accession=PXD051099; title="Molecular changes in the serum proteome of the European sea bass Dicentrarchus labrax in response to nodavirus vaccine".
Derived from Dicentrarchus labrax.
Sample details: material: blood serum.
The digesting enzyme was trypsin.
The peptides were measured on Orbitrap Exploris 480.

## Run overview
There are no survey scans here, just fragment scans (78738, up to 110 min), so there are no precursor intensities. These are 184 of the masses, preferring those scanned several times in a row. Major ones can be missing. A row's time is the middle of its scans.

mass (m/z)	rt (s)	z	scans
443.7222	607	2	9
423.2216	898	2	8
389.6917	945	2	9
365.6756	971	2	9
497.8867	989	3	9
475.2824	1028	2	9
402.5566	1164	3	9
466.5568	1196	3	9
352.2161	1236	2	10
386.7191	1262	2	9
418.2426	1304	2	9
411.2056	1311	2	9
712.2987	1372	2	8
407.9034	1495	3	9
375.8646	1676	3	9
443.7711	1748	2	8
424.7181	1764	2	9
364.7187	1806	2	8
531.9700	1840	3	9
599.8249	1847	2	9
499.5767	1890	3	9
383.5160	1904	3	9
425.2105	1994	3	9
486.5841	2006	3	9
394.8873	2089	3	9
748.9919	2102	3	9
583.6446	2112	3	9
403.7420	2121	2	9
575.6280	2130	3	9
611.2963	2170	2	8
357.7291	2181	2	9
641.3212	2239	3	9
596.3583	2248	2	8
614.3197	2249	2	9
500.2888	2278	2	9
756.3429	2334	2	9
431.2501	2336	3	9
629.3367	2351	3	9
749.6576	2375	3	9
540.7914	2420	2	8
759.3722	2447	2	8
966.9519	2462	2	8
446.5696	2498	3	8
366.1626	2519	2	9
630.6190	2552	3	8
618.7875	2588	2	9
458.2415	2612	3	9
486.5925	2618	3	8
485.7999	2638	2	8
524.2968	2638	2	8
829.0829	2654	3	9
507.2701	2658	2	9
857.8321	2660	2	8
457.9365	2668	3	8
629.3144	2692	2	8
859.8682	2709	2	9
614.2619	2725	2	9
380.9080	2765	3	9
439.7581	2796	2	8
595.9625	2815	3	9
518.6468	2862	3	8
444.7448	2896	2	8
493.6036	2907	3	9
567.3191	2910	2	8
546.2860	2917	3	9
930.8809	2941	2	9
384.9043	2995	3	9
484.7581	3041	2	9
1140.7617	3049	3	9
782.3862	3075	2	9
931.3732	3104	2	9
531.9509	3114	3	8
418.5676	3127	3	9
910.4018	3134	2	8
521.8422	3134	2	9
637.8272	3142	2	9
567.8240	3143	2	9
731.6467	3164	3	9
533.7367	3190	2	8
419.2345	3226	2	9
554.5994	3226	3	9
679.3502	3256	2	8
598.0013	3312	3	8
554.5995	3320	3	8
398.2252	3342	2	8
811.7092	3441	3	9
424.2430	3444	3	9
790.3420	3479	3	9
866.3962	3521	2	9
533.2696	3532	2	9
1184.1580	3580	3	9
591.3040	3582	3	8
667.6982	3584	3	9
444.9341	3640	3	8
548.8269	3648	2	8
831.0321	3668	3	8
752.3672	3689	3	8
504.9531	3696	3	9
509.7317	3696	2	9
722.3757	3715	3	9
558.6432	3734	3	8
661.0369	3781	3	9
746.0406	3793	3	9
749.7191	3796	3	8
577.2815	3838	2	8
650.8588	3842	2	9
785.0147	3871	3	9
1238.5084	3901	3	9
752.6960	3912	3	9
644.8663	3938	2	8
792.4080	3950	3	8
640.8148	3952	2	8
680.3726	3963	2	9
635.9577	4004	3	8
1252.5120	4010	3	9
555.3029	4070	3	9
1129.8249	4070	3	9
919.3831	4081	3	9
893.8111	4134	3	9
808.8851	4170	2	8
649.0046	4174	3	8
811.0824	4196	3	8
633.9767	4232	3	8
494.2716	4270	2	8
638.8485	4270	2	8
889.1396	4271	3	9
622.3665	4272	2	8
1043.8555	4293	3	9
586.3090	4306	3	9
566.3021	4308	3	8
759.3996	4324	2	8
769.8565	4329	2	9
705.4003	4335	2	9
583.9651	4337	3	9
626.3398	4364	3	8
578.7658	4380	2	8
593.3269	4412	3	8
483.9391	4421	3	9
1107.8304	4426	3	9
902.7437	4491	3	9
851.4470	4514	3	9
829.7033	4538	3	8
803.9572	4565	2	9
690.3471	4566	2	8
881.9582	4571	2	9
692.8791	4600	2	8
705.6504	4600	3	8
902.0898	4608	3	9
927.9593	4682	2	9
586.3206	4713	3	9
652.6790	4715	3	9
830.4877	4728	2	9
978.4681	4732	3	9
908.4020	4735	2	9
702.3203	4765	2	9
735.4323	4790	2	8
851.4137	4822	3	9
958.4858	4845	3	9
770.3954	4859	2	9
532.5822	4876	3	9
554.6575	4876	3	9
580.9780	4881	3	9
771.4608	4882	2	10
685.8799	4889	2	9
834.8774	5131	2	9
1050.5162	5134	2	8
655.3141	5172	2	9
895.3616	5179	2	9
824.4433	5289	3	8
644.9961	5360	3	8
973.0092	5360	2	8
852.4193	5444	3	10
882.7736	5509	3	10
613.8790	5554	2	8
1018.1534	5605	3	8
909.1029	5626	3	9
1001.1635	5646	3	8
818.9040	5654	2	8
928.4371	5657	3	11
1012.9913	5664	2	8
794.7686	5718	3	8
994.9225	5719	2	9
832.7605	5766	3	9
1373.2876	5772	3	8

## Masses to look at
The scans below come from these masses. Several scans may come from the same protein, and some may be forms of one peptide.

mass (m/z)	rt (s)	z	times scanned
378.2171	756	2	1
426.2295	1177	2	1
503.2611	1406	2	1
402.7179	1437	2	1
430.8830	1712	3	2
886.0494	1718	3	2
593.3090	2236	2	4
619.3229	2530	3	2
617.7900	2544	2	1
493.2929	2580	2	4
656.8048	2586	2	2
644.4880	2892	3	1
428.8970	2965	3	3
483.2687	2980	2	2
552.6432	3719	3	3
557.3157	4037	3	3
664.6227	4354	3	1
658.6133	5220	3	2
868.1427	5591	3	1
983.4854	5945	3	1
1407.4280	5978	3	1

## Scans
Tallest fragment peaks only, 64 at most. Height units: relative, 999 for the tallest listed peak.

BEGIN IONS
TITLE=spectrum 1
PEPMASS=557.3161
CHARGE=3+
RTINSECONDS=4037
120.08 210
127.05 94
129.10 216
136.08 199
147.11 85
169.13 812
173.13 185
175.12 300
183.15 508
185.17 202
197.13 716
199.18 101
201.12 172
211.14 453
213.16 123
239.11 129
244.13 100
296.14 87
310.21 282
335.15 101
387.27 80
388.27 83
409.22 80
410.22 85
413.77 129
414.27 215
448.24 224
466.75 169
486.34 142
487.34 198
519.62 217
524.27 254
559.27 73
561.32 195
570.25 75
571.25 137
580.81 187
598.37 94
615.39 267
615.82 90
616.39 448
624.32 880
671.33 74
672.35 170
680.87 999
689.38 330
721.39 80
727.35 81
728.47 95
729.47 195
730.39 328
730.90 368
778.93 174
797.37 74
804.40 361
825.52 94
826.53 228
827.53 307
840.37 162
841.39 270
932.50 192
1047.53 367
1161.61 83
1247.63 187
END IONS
Fragment ions: no ion series assigned
Proposed sequence: unassigned

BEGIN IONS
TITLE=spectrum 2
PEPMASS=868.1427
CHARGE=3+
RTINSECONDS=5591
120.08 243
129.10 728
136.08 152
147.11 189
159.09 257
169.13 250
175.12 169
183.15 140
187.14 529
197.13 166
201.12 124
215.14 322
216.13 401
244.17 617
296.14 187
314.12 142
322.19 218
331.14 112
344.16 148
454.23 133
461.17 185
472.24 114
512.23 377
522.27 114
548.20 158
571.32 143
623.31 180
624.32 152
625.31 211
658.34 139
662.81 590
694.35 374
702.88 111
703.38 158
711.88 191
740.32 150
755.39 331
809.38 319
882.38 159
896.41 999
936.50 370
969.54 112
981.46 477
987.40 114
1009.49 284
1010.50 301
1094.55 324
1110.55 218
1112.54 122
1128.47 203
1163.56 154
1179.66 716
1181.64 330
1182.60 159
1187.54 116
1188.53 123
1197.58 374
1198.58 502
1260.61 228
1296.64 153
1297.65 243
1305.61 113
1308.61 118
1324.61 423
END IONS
Fragment ions: no ion series assigned
Proposed sequence: unidentified
Seems to contain ions of: TLQGAVSPM[+15.9949]TDSVVSTISDATAEFR (3+, m/z 867.09): y1 175.12, b2 215.14, y2 322.19, y4 522.27, y5 623.31, y6 694.35, y7 809.38, y8 896.41, y9 1009.49, y10 1110.55, y11 1197.58, y12 1296.64

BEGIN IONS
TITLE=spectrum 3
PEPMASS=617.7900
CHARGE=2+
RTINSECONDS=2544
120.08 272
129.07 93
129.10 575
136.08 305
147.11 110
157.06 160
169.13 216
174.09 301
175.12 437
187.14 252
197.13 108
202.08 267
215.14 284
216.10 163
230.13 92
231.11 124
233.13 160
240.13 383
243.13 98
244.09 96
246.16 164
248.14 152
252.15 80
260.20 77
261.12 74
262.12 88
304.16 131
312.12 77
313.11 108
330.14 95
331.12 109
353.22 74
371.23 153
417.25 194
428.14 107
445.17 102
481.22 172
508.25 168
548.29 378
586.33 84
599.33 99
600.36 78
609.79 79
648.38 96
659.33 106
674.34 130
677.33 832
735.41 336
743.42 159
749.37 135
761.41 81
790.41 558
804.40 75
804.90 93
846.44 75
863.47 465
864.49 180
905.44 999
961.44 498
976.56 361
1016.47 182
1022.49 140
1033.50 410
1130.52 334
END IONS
Fragment ions:
175.12  y1 +R
304.16  y2 +E
417.25  y3 +L
548.29  y4 +M
677.33  y5 +E
790.41  y6 +I
905.44  y7 +D
1033.50  y8 +Q
202.08  b2 +NS
330.14  b3 +Q
445.17  b4 +D
1016.47  y8-NH3
508.25  y8-H2O++
313.11  b3-NH3
428.14  b4-NH3
174.09  a2
215.14  internal-IE-CO
216.10  internal-SQ
243.13  internal-IE
244.09  internal-QD
331.12  internal-SQD
Proposed sequence: NSQDIEMLER - very strong, 99%
From: LRRCT domain-containing protein (A0A8P4KES8)

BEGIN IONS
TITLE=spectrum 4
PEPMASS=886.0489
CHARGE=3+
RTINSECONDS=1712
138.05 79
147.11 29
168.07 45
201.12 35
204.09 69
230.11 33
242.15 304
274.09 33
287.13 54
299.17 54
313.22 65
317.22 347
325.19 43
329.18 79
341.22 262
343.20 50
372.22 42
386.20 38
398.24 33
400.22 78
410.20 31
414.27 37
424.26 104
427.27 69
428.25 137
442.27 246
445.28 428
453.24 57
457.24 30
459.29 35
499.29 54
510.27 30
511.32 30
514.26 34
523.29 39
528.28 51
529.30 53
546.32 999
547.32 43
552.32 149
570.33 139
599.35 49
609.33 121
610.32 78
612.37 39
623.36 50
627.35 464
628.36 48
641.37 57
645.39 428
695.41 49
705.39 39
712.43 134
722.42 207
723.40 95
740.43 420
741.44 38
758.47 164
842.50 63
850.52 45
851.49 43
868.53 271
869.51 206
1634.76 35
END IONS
Fragment ions: no ion series assigned
Proposed sequence: not identified

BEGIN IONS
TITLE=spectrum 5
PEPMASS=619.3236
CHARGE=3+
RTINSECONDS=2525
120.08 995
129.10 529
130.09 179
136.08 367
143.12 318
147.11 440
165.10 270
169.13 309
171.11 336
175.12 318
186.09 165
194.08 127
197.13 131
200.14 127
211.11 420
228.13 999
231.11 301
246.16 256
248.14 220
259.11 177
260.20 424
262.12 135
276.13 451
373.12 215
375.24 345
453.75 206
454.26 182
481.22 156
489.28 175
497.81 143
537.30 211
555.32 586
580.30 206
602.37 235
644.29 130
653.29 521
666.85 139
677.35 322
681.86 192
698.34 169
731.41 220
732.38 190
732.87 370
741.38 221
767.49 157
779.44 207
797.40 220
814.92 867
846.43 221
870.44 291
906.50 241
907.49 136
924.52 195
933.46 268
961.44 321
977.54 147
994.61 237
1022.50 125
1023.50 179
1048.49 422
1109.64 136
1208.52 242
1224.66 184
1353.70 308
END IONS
Fragment ions:
147.11  y1 +K
260.20  y2 +L
994.61  y9
497.81  y9++
1109.64  y10 +D
555.32  y10++
1224.66  y11 +D
1353.70  y12 +E
677.35  y12++
741.38  y13++ +Q
814.92  y14++ +F
228.13  b2 +VQ
129.10  y1-H2O
130.09  y1-NH3
375.24  y6-H2O++
732.38  y13-H2O++
732.87  y13-NH3++
870.44  y15-NH3++
211.11  b2-NH3
200.14  a2
143.12  internal-GI-CO
171.11  internal-GI
248.14  internal-QF-CO
276.13  internal-QF
120.08  immonium F
Proposed sequence: VQFQEDDGGIKEHILK - very strong, 99%
From: LRRCT domain-containing protein (A0A8P4KES8)

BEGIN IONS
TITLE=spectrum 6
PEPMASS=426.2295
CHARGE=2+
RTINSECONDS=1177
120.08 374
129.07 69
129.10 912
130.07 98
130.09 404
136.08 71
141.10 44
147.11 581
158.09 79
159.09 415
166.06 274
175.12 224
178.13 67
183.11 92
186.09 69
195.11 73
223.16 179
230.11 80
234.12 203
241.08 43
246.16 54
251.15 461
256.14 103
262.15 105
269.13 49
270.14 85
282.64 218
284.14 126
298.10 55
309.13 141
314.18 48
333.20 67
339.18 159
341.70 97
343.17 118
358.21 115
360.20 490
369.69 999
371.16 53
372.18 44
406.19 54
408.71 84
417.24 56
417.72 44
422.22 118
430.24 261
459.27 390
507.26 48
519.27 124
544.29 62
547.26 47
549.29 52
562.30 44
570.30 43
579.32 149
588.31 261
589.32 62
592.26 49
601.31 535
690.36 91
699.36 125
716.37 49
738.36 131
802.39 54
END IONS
Fragment ions:
147.11  y1 +K
333.20  y2 +W
430.24  y3 +P
544.29  y4 +N
601.31  y5 +G
738.36  y6 +H
369.69  y6++
251.15  b2 +LH
422.22  b4 +GN
519.27  b5 +P
129.10  y1-H2O
130.09  y1-NH3
223.16  a2
256.14  internal-PW-CO
269.13  internal-GNP
284.14  internal-PW
309.13  internal-HGN
406.19  internal-HGNP
159.09  immonium W
Proposed sequence: LHGNPWK - very strong, 99%
From: LRRCT domain-containing protein (A0A8P4KES8)

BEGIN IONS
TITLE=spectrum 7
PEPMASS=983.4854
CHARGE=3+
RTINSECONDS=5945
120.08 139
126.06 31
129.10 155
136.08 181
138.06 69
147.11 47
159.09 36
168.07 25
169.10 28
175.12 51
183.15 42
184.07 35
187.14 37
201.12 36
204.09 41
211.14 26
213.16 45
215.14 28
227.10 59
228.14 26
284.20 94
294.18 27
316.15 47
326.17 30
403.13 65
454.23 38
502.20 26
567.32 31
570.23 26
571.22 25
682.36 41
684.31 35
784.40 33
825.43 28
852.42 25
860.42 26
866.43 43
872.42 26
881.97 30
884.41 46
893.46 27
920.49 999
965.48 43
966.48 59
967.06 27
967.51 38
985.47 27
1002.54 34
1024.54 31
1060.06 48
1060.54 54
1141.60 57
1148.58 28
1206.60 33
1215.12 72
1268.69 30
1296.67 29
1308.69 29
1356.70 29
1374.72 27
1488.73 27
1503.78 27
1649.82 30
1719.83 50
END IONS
Fragment ions:
147.11  y1 +K
825.43  y15++
881.97  y16++ +L
1002.54  y19++ +AGL
1060.06  y20++ +D
1141.60  y21++ +Y
1215.12  y22++ +F
129.10  y1-H2O
1268.69  y12-H2O
1356.70  y13-NH3
1206.60  y22-NH3++
403.13  b4-H2O
502.20  b5-H2O
284.20  internal-GLL
120.08  immonium F
136.08  immonium Y
Proposed sequence: DSMSVFYDAGLLFESSASGTPIRQELK - strong, 90%
From: Complement component c3-2 (C3, F8R8R1)

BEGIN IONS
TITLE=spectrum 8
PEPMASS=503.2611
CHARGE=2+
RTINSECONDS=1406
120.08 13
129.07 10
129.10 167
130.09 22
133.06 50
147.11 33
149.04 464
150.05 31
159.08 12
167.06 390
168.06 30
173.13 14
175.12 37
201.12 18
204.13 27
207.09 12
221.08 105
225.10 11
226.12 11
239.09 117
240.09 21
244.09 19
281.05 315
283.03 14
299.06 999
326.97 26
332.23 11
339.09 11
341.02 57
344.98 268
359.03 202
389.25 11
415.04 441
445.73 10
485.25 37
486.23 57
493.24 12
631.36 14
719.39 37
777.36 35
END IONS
Fragment ions:
175.12  y1 +R
389.25  y3 +IT
719.39  y6 +GC[+57.0215]I
159.08  b2 +TG
Proposed sequence: TGQGC[+57.0215]IITR - strong, 90%
From: Acid ceramidase (asah1b, A0A8C4IHG7)

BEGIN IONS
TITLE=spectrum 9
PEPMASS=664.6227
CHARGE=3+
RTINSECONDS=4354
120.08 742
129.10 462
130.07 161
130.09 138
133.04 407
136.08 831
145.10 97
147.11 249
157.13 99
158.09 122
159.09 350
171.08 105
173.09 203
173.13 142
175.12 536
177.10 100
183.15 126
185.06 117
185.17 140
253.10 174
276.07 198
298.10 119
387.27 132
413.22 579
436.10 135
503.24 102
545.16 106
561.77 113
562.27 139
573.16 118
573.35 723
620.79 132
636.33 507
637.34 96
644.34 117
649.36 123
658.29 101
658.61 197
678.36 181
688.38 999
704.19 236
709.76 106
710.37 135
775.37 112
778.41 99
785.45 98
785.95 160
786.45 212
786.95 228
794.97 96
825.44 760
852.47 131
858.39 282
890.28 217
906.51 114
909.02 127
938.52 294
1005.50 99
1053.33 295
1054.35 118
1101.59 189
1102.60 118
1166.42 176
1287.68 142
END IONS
Fragment ions:
175.12  y1 +R
387.27  y3 +VL
573.35  y4 +W
688.38  y5 +D
825.44  y6 +H
413.22  y6++
938.52  y7 +L
1101.59  y8 +Y
644.34  y9++ +W
276.07  b2 +C[+57.0215]D
436.10  b3 +C[+57.0215]
573.16  b4 +H
704.19  b5 +M
890.28  b6 +W
1053.33  b7 +Y
1166.42  b8 +L
709.76  b10++ +HD
158.09  y1-NH3
133.04  a1
545.16  a4
658.29  precursor-H2O+++
658.61  precursor-NH3+++
253.10  internal-HD
298.10  internal-C[+57.0215]H
136.08  immonium Y
159.09  immonium W
Proposed sequence: C[+57.0215]DC[+57.0215]HMWYLHDWVLR with an M+1 precursor - very strong, 99%
From: LRRCT domain-containing protein (A0A8P4KES8)

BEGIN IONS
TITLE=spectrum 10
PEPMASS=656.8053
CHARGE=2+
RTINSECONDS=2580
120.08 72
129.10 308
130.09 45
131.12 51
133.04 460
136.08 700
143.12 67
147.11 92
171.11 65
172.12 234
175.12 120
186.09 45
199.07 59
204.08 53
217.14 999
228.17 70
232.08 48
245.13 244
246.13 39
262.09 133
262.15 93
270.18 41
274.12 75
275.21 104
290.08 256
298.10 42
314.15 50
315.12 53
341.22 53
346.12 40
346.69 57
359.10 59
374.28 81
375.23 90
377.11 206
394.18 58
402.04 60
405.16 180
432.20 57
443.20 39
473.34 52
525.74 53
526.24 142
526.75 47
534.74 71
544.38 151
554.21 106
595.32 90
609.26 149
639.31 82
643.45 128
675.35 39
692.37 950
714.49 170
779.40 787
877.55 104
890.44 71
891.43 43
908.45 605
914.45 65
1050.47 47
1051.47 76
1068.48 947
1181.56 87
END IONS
Fragment ions:
175.12  y1 +R
262.15  y2 +S
375.23  y3 +L
595.32  y5 +GY
692.37  y6 +P
346.69  y6++
779.40  y7 +S
908.45  y8 +E
1068.48  y9 +C[+57.0215]
534.74  y9++
1181.56  y10 +L
245.13  b2 +ML
405.16  b3 +C[+57.0215]
675.35  y6-NH3
890.44  y8-H2O
1050.47  y9-H2O
525.74  y9-H2O++
217.14  a2
262.09  internal-C[+57.0215]E-CO
274.12  internal-LC[+57.0215]
290.08  internal-C[+57.0215]E
359.10  internal-C[+57.0215]ES-H2O
377.11  internal-C[+57.0215]ES
133.04  immonium C(cam)
136.08  immonium Y
Proposed sequence: MLC[+57.0215]ESPGYLSR - very strong, 99%
From: LRRCT domain-containing protein (A0A8P4KES8)

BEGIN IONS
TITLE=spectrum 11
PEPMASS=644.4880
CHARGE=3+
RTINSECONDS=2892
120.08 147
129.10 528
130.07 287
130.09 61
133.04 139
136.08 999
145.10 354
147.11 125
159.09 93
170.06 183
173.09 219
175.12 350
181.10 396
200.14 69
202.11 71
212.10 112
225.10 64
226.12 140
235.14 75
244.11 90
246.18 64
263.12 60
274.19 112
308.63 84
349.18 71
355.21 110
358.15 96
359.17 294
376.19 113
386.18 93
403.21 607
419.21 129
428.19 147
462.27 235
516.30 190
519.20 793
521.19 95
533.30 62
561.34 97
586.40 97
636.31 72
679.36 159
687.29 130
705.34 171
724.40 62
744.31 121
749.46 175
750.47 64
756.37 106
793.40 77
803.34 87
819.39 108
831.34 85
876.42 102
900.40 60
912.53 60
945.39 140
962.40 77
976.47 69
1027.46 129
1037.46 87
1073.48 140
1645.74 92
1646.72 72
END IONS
Fragment ions: no ion series assigned
Proposed sequence: no confident match

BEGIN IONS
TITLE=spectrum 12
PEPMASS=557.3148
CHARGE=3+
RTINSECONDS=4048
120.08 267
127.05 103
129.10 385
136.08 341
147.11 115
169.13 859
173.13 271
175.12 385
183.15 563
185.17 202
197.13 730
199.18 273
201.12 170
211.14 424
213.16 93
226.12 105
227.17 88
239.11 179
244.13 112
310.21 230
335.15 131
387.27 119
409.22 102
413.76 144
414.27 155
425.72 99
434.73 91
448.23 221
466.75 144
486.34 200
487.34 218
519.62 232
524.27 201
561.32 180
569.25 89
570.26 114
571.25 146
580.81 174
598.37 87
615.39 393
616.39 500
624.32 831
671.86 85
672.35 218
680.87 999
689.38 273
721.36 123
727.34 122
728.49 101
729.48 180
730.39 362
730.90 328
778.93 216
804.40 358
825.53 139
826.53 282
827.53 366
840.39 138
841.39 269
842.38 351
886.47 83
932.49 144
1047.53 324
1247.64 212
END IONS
Fragment ions: no ion series assigned
Proposed sequence: unidentified

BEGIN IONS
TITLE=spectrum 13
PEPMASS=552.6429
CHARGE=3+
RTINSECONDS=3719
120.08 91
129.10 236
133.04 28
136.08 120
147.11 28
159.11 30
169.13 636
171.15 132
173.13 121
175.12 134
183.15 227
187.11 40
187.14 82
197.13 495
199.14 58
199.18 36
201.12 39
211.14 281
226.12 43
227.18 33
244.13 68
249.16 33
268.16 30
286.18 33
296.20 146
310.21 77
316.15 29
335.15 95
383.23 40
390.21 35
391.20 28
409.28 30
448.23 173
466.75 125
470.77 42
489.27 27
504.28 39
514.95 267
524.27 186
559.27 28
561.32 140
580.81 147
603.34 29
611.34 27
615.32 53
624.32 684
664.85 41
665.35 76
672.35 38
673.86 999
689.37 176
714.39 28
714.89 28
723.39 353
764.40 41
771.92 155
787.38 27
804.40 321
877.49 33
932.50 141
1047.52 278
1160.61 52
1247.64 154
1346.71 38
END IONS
Fragment ions:
175.12  y1 +R
335.15  y2 +C[+57.0215]
448.23  y3 +L
561.32  y4 +L
689.37  y5 +Q
804.40  y6 +D
932.50  y7 +K
466.75  y7++
1047.52  y8 +D
524.27  y8++
1160.61  y9 +I
580.81  y9++
1247.64  y10 +S
624.32  y10++
1346.71  y11 +V
673.86  y11++
723.39  y12++ +V
771.92  y13++ +P
514.95  y13+++
211.14  b2 +LP
310.21  b3 +V
409.28  b4 +V
672.35  y5-NH3
787.38  y6-NH3
615.32  y10-H2O++
664.85  y11-H2O++
665.35  y11-NH3++
714.39  y12-H2O++
183.15  a2
159.11  internal-VS-CO
169.13  internal-PV-CO
171.15  internal-VV-CO
173.13  internal-SI-CO
187.11  internal-VS
197.13  internal-PV
199.14  internal-VV
199.18  internal-LL-CO
201.12  internal-SI
227.18  internal-LL
244.13  internal-DK
268.16  internal-VVS-H2O
286.18  internal-VVS
296.20  internal-PVV
316.15  internal-SID
383.23  internal-PVVS
611.34  internal-PVVSID
133.04  immonium C(cam)
714.89  y12-H2O++ isotope
Proposed sequence: LPVVSIDKDQLLC[+57.0215]R - very strong, 99%
From: LRRCT domain-containing protein (A0A8P4KES8)

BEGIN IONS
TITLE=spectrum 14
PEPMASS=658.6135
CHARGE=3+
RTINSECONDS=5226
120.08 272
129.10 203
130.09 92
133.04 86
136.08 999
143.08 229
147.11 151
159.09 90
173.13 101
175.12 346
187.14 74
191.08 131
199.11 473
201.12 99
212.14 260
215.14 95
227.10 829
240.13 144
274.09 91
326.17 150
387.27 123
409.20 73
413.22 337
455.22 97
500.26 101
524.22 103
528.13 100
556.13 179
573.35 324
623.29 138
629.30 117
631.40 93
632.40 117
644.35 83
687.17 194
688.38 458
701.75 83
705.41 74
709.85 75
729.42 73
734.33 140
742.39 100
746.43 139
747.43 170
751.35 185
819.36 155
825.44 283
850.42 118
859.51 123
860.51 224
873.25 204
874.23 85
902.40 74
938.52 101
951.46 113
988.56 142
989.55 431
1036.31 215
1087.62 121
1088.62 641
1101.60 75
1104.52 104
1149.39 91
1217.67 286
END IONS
Fragment ions:
175.12  y1 +R
387.27  y3 +VL
573.35  y4 +W
688.38  y5 +D
825.44  y6 +H
413.22  y6++
938.52  y7 +L
709.85  y10++ +MWY
556.13  b4
687.17  b5 +M
873.25  b6 +W
1036.31  b7 +Y
1149.39  b8 +L
528.13  a4
133.04  immonium C(cam)
136.08  immonium Y
159.09  immonium W
Proposed sequence: C[+39.9949]DC[+57.0215]HMWYLHDWVLR - moderate, 70%; else none of these - very weak, 30%
From: LRRCT domain-containing protein (A0A8P4KES8), if the peptide is right

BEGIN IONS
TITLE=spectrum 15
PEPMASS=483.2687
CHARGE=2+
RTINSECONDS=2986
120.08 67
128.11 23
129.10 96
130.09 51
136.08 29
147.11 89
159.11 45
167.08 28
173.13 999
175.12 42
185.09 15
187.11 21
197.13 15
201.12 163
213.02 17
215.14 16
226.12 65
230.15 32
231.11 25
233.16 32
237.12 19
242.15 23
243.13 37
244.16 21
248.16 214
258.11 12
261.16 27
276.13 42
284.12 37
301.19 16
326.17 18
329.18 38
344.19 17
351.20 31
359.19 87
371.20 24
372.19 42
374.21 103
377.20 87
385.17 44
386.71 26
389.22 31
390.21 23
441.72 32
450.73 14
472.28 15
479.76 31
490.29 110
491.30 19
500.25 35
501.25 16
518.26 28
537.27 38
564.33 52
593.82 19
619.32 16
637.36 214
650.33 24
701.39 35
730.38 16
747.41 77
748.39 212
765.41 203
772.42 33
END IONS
Fragment ions:
147.11  y1 +K
248.16  y2 +T
377.20  y3 +E
490.29  y4 +L
637.36  y5 +F
765.41  y6 +Q
201.12  b2 +SL
329.18  b3 +Q
129.10  y1-H2O
130.09  y1-NH3
230.15  y2-H2O
359.19  y3-H2O
472.28  y4-H2O
747.41  y6-H2O
748.39  y6-NH3
374.21  y6-H2O++
173.13  a2
301.19  a3
215.14  internal-LE-CO
233.16  internal-FL-CO
242.15  internal-LQ
243.13  internal-LE
261.16  internal-FL
276.13  internal-QF
389.22  internal-LQF
518.26  internal-QFLE
120.08  immonium F
Proposed sequence: SLQFLETK - very strong, 99%
From: C2H2-type domain-containing protein (LOC127377465, A0A8C4F176)

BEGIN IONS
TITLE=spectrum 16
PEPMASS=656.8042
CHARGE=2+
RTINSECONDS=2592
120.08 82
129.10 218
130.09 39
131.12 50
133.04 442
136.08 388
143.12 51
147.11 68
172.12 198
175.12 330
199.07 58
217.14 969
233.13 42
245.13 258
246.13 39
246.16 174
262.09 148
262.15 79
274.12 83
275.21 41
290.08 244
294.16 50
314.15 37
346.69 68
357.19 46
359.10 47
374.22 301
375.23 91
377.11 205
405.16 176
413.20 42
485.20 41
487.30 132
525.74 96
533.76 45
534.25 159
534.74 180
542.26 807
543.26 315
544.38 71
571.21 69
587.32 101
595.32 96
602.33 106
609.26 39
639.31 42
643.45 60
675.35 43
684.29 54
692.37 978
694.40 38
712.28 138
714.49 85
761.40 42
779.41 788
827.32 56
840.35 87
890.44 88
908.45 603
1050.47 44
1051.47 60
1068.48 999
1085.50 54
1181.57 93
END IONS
Same precursor as scan 10 and at about the same time. The peaks in common include scan 10's y5, y6, y6++, y7, y8, y9, y9++ and y10.
Fragment ions:
175.12  y1 +R
262.15  y2 +S
375.23  y3 +L
595.32  y5 +GY
692.37  y6 +P
346.69  y6++
779.41  y7 +S
908.45  y8 +E
1068.48  y9 +C[+57.0215]
534.74  y9++
1181.57  y10 +L
245.13  b2 +ML
405.16  b3 +C[+57.0215]
1051.47  b9
675.35  y6-NH3
761.40  y7-H2O
890.44  y8-H2O
1050.47  y9-H2O
525.74  y9-H2O++
217.14  a2
246.13  internal-LC[+57.0215]-CO
262.09  internal-C[+57.0215]E-CO
274.12  internal-LC[+57.0215]
290.08  internal-C[+57.0215]E
359.10  internal-C[+57.0215]ES-H2O
377.11  internal-C[+57.0215]ES
133.04  immonium C(cam)
136.08  immonium Y
Proposed sequence: MLC[+57.0215]ESPGYLSR - very strong, 99%
From: LRRCT domain-containing protein (A0A8P4KES8)

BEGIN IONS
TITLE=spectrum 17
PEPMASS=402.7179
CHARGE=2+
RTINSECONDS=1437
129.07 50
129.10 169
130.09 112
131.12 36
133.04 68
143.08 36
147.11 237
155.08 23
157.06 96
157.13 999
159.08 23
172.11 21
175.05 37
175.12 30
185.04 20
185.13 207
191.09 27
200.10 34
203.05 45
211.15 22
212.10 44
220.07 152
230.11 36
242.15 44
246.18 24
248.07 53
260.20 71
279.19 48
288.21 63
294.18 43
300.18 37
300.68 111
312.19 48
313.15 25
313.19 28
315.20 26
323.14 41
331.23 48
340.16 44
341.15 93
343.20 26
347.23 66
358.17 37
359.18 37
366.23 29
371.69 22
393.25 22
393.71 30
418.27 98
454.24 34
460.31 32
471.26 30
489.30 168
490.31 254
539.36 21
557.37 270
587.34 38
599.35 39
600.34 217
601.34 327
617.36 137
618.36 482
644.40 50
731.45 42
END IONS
Fragment ions:
147.11  y1 +K
246.18  y2 +V
347.23  y3 +T
460.31  y4 +L
557.37  y5 +P
279.19  y5++
644.40  y6 +S
248.07  b2 +C[+57.0215]S
129.10  y1-H2O
130.09  y1-NH3
539.36  y5-H2O
133.04  a1
220.07  a2
393.71  precursor-H2O++
Proposed sequence: C[+57.0215]SPLTVK - very strong, 99%
From: LRRCT domain-containing protein (A0A8P4KES8)
Probable second peptide in the scan: ALQASALK (2+, m/z 401.25): b2 185.13, y2 260.20, b3 313.19, y3 331.23, y4 418.27, b5 471.26, y5 489.30, y6 617.36

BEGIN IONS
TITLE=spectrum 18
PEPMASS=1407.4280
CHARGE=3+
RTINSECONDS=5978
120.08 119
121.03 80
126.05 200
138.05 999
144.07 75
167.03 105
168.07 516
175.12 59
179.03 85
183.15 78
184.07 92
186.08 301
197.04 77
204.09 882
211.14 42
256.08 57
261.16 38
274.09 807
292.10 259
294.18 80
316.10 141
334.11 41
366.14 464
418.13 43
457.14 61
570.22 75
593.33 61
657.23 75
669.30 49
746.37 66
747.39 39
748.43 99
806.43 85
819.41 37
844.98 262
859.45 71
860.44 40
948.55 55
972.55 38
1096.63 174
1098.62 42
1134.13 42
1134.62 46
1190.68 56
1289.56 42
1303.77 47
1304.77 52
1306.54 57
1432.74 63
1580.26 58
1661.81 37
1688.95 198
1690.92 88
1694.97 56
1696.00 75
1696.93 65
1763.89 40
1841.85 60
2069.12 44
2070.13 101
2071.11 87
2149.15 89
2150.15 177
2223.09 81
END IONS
Fragment ions:
175.12  y1 +R
1096.63  y9
1688.95  y15
844.98  y15++
261.16  b2 +LF
746.37  b6
859.45  b7 +L
120.08  immonium F
Proposed sequence: LFEDQLLIQQLYLSENQLETLPPGLLDPFVLQHTVR - weak, 60%; else none of these - weak, 40%
From: LRRCT domain-containing protein (A0A8P4KES8), if the peptide is right

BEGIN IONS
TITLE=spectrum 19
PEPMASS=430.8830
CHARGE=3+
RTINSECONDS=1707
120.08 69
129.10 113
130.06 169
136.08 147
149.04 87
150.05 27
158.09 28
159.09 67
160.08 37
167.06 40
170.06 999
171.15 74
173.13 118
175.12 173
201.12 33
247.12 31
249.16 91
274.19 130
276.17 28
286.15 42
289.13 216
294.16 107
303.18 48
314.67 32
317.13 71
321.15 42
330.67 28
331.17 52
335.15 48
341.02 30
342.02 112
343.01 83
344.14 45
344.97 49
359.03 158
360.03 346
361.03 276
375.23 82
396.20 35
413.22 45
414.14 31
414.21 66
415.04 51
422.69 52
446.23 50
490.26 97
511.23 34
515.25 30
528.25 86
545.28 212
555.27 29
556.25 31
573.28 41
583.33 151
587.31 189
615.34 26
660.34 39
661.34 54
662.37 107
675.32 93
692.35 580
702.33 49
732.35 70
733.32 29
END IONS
Fragment ions:
175.12  y1 +R
276.17  y2 +T
375.23  y3 +V
490.26  y4 +D
587.31  y5 +P
294.16  y5++
201.12  b2 +LS
573.28  b5 +KDE
158.09  y1-NH3
173.13  a2
Proposed sequence: LSKDEMPDVTR - strong, 90%
From: LRRCT domain-containing protein (A0A8P4KES8)

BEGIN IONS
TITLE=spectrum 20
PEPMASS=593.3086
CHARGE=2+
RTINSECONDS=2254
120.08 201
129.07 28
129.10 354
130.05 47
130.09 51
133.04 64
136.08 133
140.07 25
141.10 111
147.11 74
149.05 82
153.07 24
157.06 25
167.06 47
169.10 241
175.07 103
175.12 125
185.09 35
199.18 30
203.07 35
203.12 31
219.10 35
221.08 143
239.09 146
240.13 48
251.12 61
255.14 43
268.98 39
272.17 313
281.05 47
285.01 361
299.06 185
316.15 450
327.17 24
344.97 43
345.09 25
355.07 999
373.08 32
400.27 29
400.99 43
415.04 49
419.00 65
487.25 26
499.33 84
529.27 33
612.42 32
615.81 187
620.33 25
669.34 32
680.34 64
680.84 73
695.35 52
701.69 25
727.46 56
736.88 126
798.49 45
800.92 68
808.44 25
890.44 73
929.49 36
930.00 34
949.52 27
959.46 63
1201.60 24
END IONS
Fragment ions: no ion series assigned
Proposed sequence: unassigned

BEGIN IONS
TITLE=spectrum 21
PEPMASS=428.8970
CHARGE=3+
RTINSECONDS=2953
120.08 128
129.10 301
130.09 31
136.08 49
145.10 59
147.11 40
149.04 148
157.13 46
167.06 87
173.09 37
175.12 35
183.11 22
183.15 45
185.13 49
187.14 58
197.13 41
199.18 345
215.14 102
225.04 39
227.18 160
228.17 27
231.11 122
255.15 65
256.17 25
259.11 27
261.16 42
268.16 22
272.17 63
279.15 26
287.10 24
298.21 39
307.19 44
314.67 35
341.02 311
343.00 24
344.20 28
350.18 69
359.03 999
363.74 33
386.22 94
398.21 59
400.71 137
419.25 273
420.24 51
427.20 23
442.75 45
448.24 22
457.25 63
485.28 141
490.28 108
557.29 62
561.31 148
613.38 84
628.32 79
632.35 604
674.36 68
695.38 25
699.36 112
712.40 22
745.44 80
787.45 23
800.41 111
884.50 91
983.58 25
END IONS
Fragment ions:
175.12  y1 +R
272.17  y2 +P
699.36  y6
350.18  y6++
800.41  y7 +T
400.71  y7++
457.25  y8++ +I
255.15  y2-NH3
448.24  y8-H2O++
Proposed sequence: LNGSITSPGWPR - weak, 45%; else none of these - weak, 55%
From: Metalloendopeptidase (bmp1a, A0A8C4NTC8), if the peptide is right

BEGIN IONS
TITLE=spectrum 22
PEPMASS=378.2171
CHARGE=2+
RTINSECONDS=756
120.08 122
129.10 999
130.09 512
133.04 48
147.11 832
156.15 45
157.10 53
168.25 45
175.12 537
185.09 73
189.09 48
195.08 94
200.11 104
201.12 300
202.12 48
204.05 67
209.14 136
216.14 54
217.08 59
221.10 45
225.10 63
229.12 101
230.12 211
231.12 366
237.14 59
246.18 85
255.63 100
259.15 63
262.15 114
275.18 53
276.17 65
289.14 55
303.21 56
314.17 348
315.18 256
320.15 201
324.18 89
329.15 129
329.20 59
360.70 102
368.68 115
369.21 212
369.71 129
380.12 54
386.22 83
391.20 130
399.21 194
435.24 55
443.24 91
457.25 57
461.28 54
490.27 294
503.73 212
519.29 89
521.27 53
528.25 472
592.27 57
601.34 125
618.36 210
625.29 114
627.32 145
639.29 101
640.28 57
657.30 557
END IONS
Fragment ions: no ion series assigned
Proposed sequence: no peptide assigned

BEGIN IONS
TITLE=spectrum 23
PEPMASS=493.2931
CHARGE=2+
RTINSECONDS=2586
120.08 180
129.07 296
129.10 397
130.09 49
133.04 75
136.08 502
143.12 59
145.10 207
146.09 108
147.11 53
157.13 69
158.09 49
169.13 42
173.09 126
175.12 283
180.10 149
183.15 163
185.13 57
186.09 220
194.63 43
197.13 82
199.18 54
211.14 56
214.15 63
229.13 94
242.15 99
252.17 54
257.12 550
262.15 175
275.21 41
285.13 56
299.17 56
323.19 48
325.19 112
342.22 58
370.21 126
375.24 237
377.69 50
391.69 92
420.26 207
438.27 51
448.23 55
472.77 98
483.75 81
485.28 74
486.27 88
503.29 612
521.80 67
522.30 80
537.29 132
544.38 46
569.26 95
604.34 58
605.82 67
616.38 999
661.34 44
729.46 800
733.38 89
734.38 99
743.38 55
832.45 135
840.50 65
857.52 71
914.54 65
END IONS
Fragment ions:
175.12  y1 +R
503.29  y5
616.38  y6 +L
729.46  y7 +L
857.52  y8 +Q
257.12  b2 +QQ
370.21  b3 +L
158.09  y1-NH3
485.28  y5-H2O
486.27  y5-NH3
840.50  y8-NH3
420.26  y8-H2O++
229.13  a2
342.22  a3
214.15  internal-QL-CO
242.15  internal-QL
Proposed sequence: QQLLITGGR - very strong, 99%
From: Dmx like 1 (dmxl1, A0A8C4NXH9)

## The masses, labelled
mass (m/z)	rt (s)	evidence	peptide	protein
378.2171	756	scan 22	unlabelled	-
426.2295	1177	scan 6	LHGNPWK	LRRCT domain-containing protein (A0A8P4KES8)
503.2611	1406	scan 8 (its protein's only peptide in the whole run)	TGQGC[+57.0215]IITR	asah1b (rests on one peptide)
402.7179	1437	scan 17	C[+57.0215]SPLTVK	LRRCT domain-containing protein (A0A8P4KES8)
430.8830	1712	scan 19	LSKDEMPDVTR	LRRCT domain-containing protein (A0A8P4KES8)
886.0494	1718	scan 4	unlabelled	-
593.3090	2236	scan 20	unlabelled	-
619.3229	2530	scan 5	VQFQEDDGGIKEHILK	LRRCT domain-containing protein (A0A8P4KES8)
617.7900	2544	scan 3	NSQDIEMLER	LRRCT domain-containing protein (A0A8P4KES8)
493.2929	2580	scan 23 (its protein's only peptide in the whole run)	QQLLITGGR	dmxl1 (rests on one peptide)
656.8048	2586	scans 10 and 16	MLC[+57.0215]ESPGYLSR	LRRCT domain-containing protein (A0A8P4KES8)
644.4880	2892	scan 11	unlabelled	-
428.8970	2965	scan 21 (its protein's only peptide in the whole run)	LNGSITSPGWPR (only a guess)	bmp1a, if the peptide is right (rests on one peptide)
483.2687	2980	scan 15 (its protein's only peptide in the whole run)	SLQFLETK	C2H2-type domain-containing protein (A0A8C4F176) (rests on one peptide)
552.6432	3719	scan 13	LPVVSIDKDQLLC[+57.0215]R	LRRCT domain-containing protein (A0A8P4KES8)
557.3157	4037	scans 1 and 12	unlabelled	-
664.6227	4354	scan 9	C[+57.0215]DC[+57.0215]HMWYLHDWVLR with an M+1 precursor	LRRCT domain-containing protein (A0A8P4KES8)
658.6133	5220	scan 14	C[+39.9949]DC[+57.0215]HMWYLHDWVLR (uncertain)	LRRCT domain-containing protein (A0A8P4KES8), if the peptide is right
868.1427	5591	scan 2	unlabelled	-
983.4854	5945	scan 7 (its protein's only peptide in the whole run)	DSMSVFYDAGLLFESSASGTPIRQELK	Complement component c3-2 (F8R8R1) (rests on one peptide)
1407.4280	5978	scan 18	LFEDQLLIQQLYLSENQLETLPPGLLDPFVLQHTVR (uncertain)	LRRCT domain-containing protein (A0A8P4KES8), if the peptide is right

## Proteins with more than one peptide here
- Scans 3, 5, 6, 9, 10, 13, 16, 17 and 19: 8 peptides of LRRCT domain-containing protein (A0A8P4KES8). These scans cover residues 372-438 and 457-479 of its 494 residues. Scans 14 and 18 may belong here too.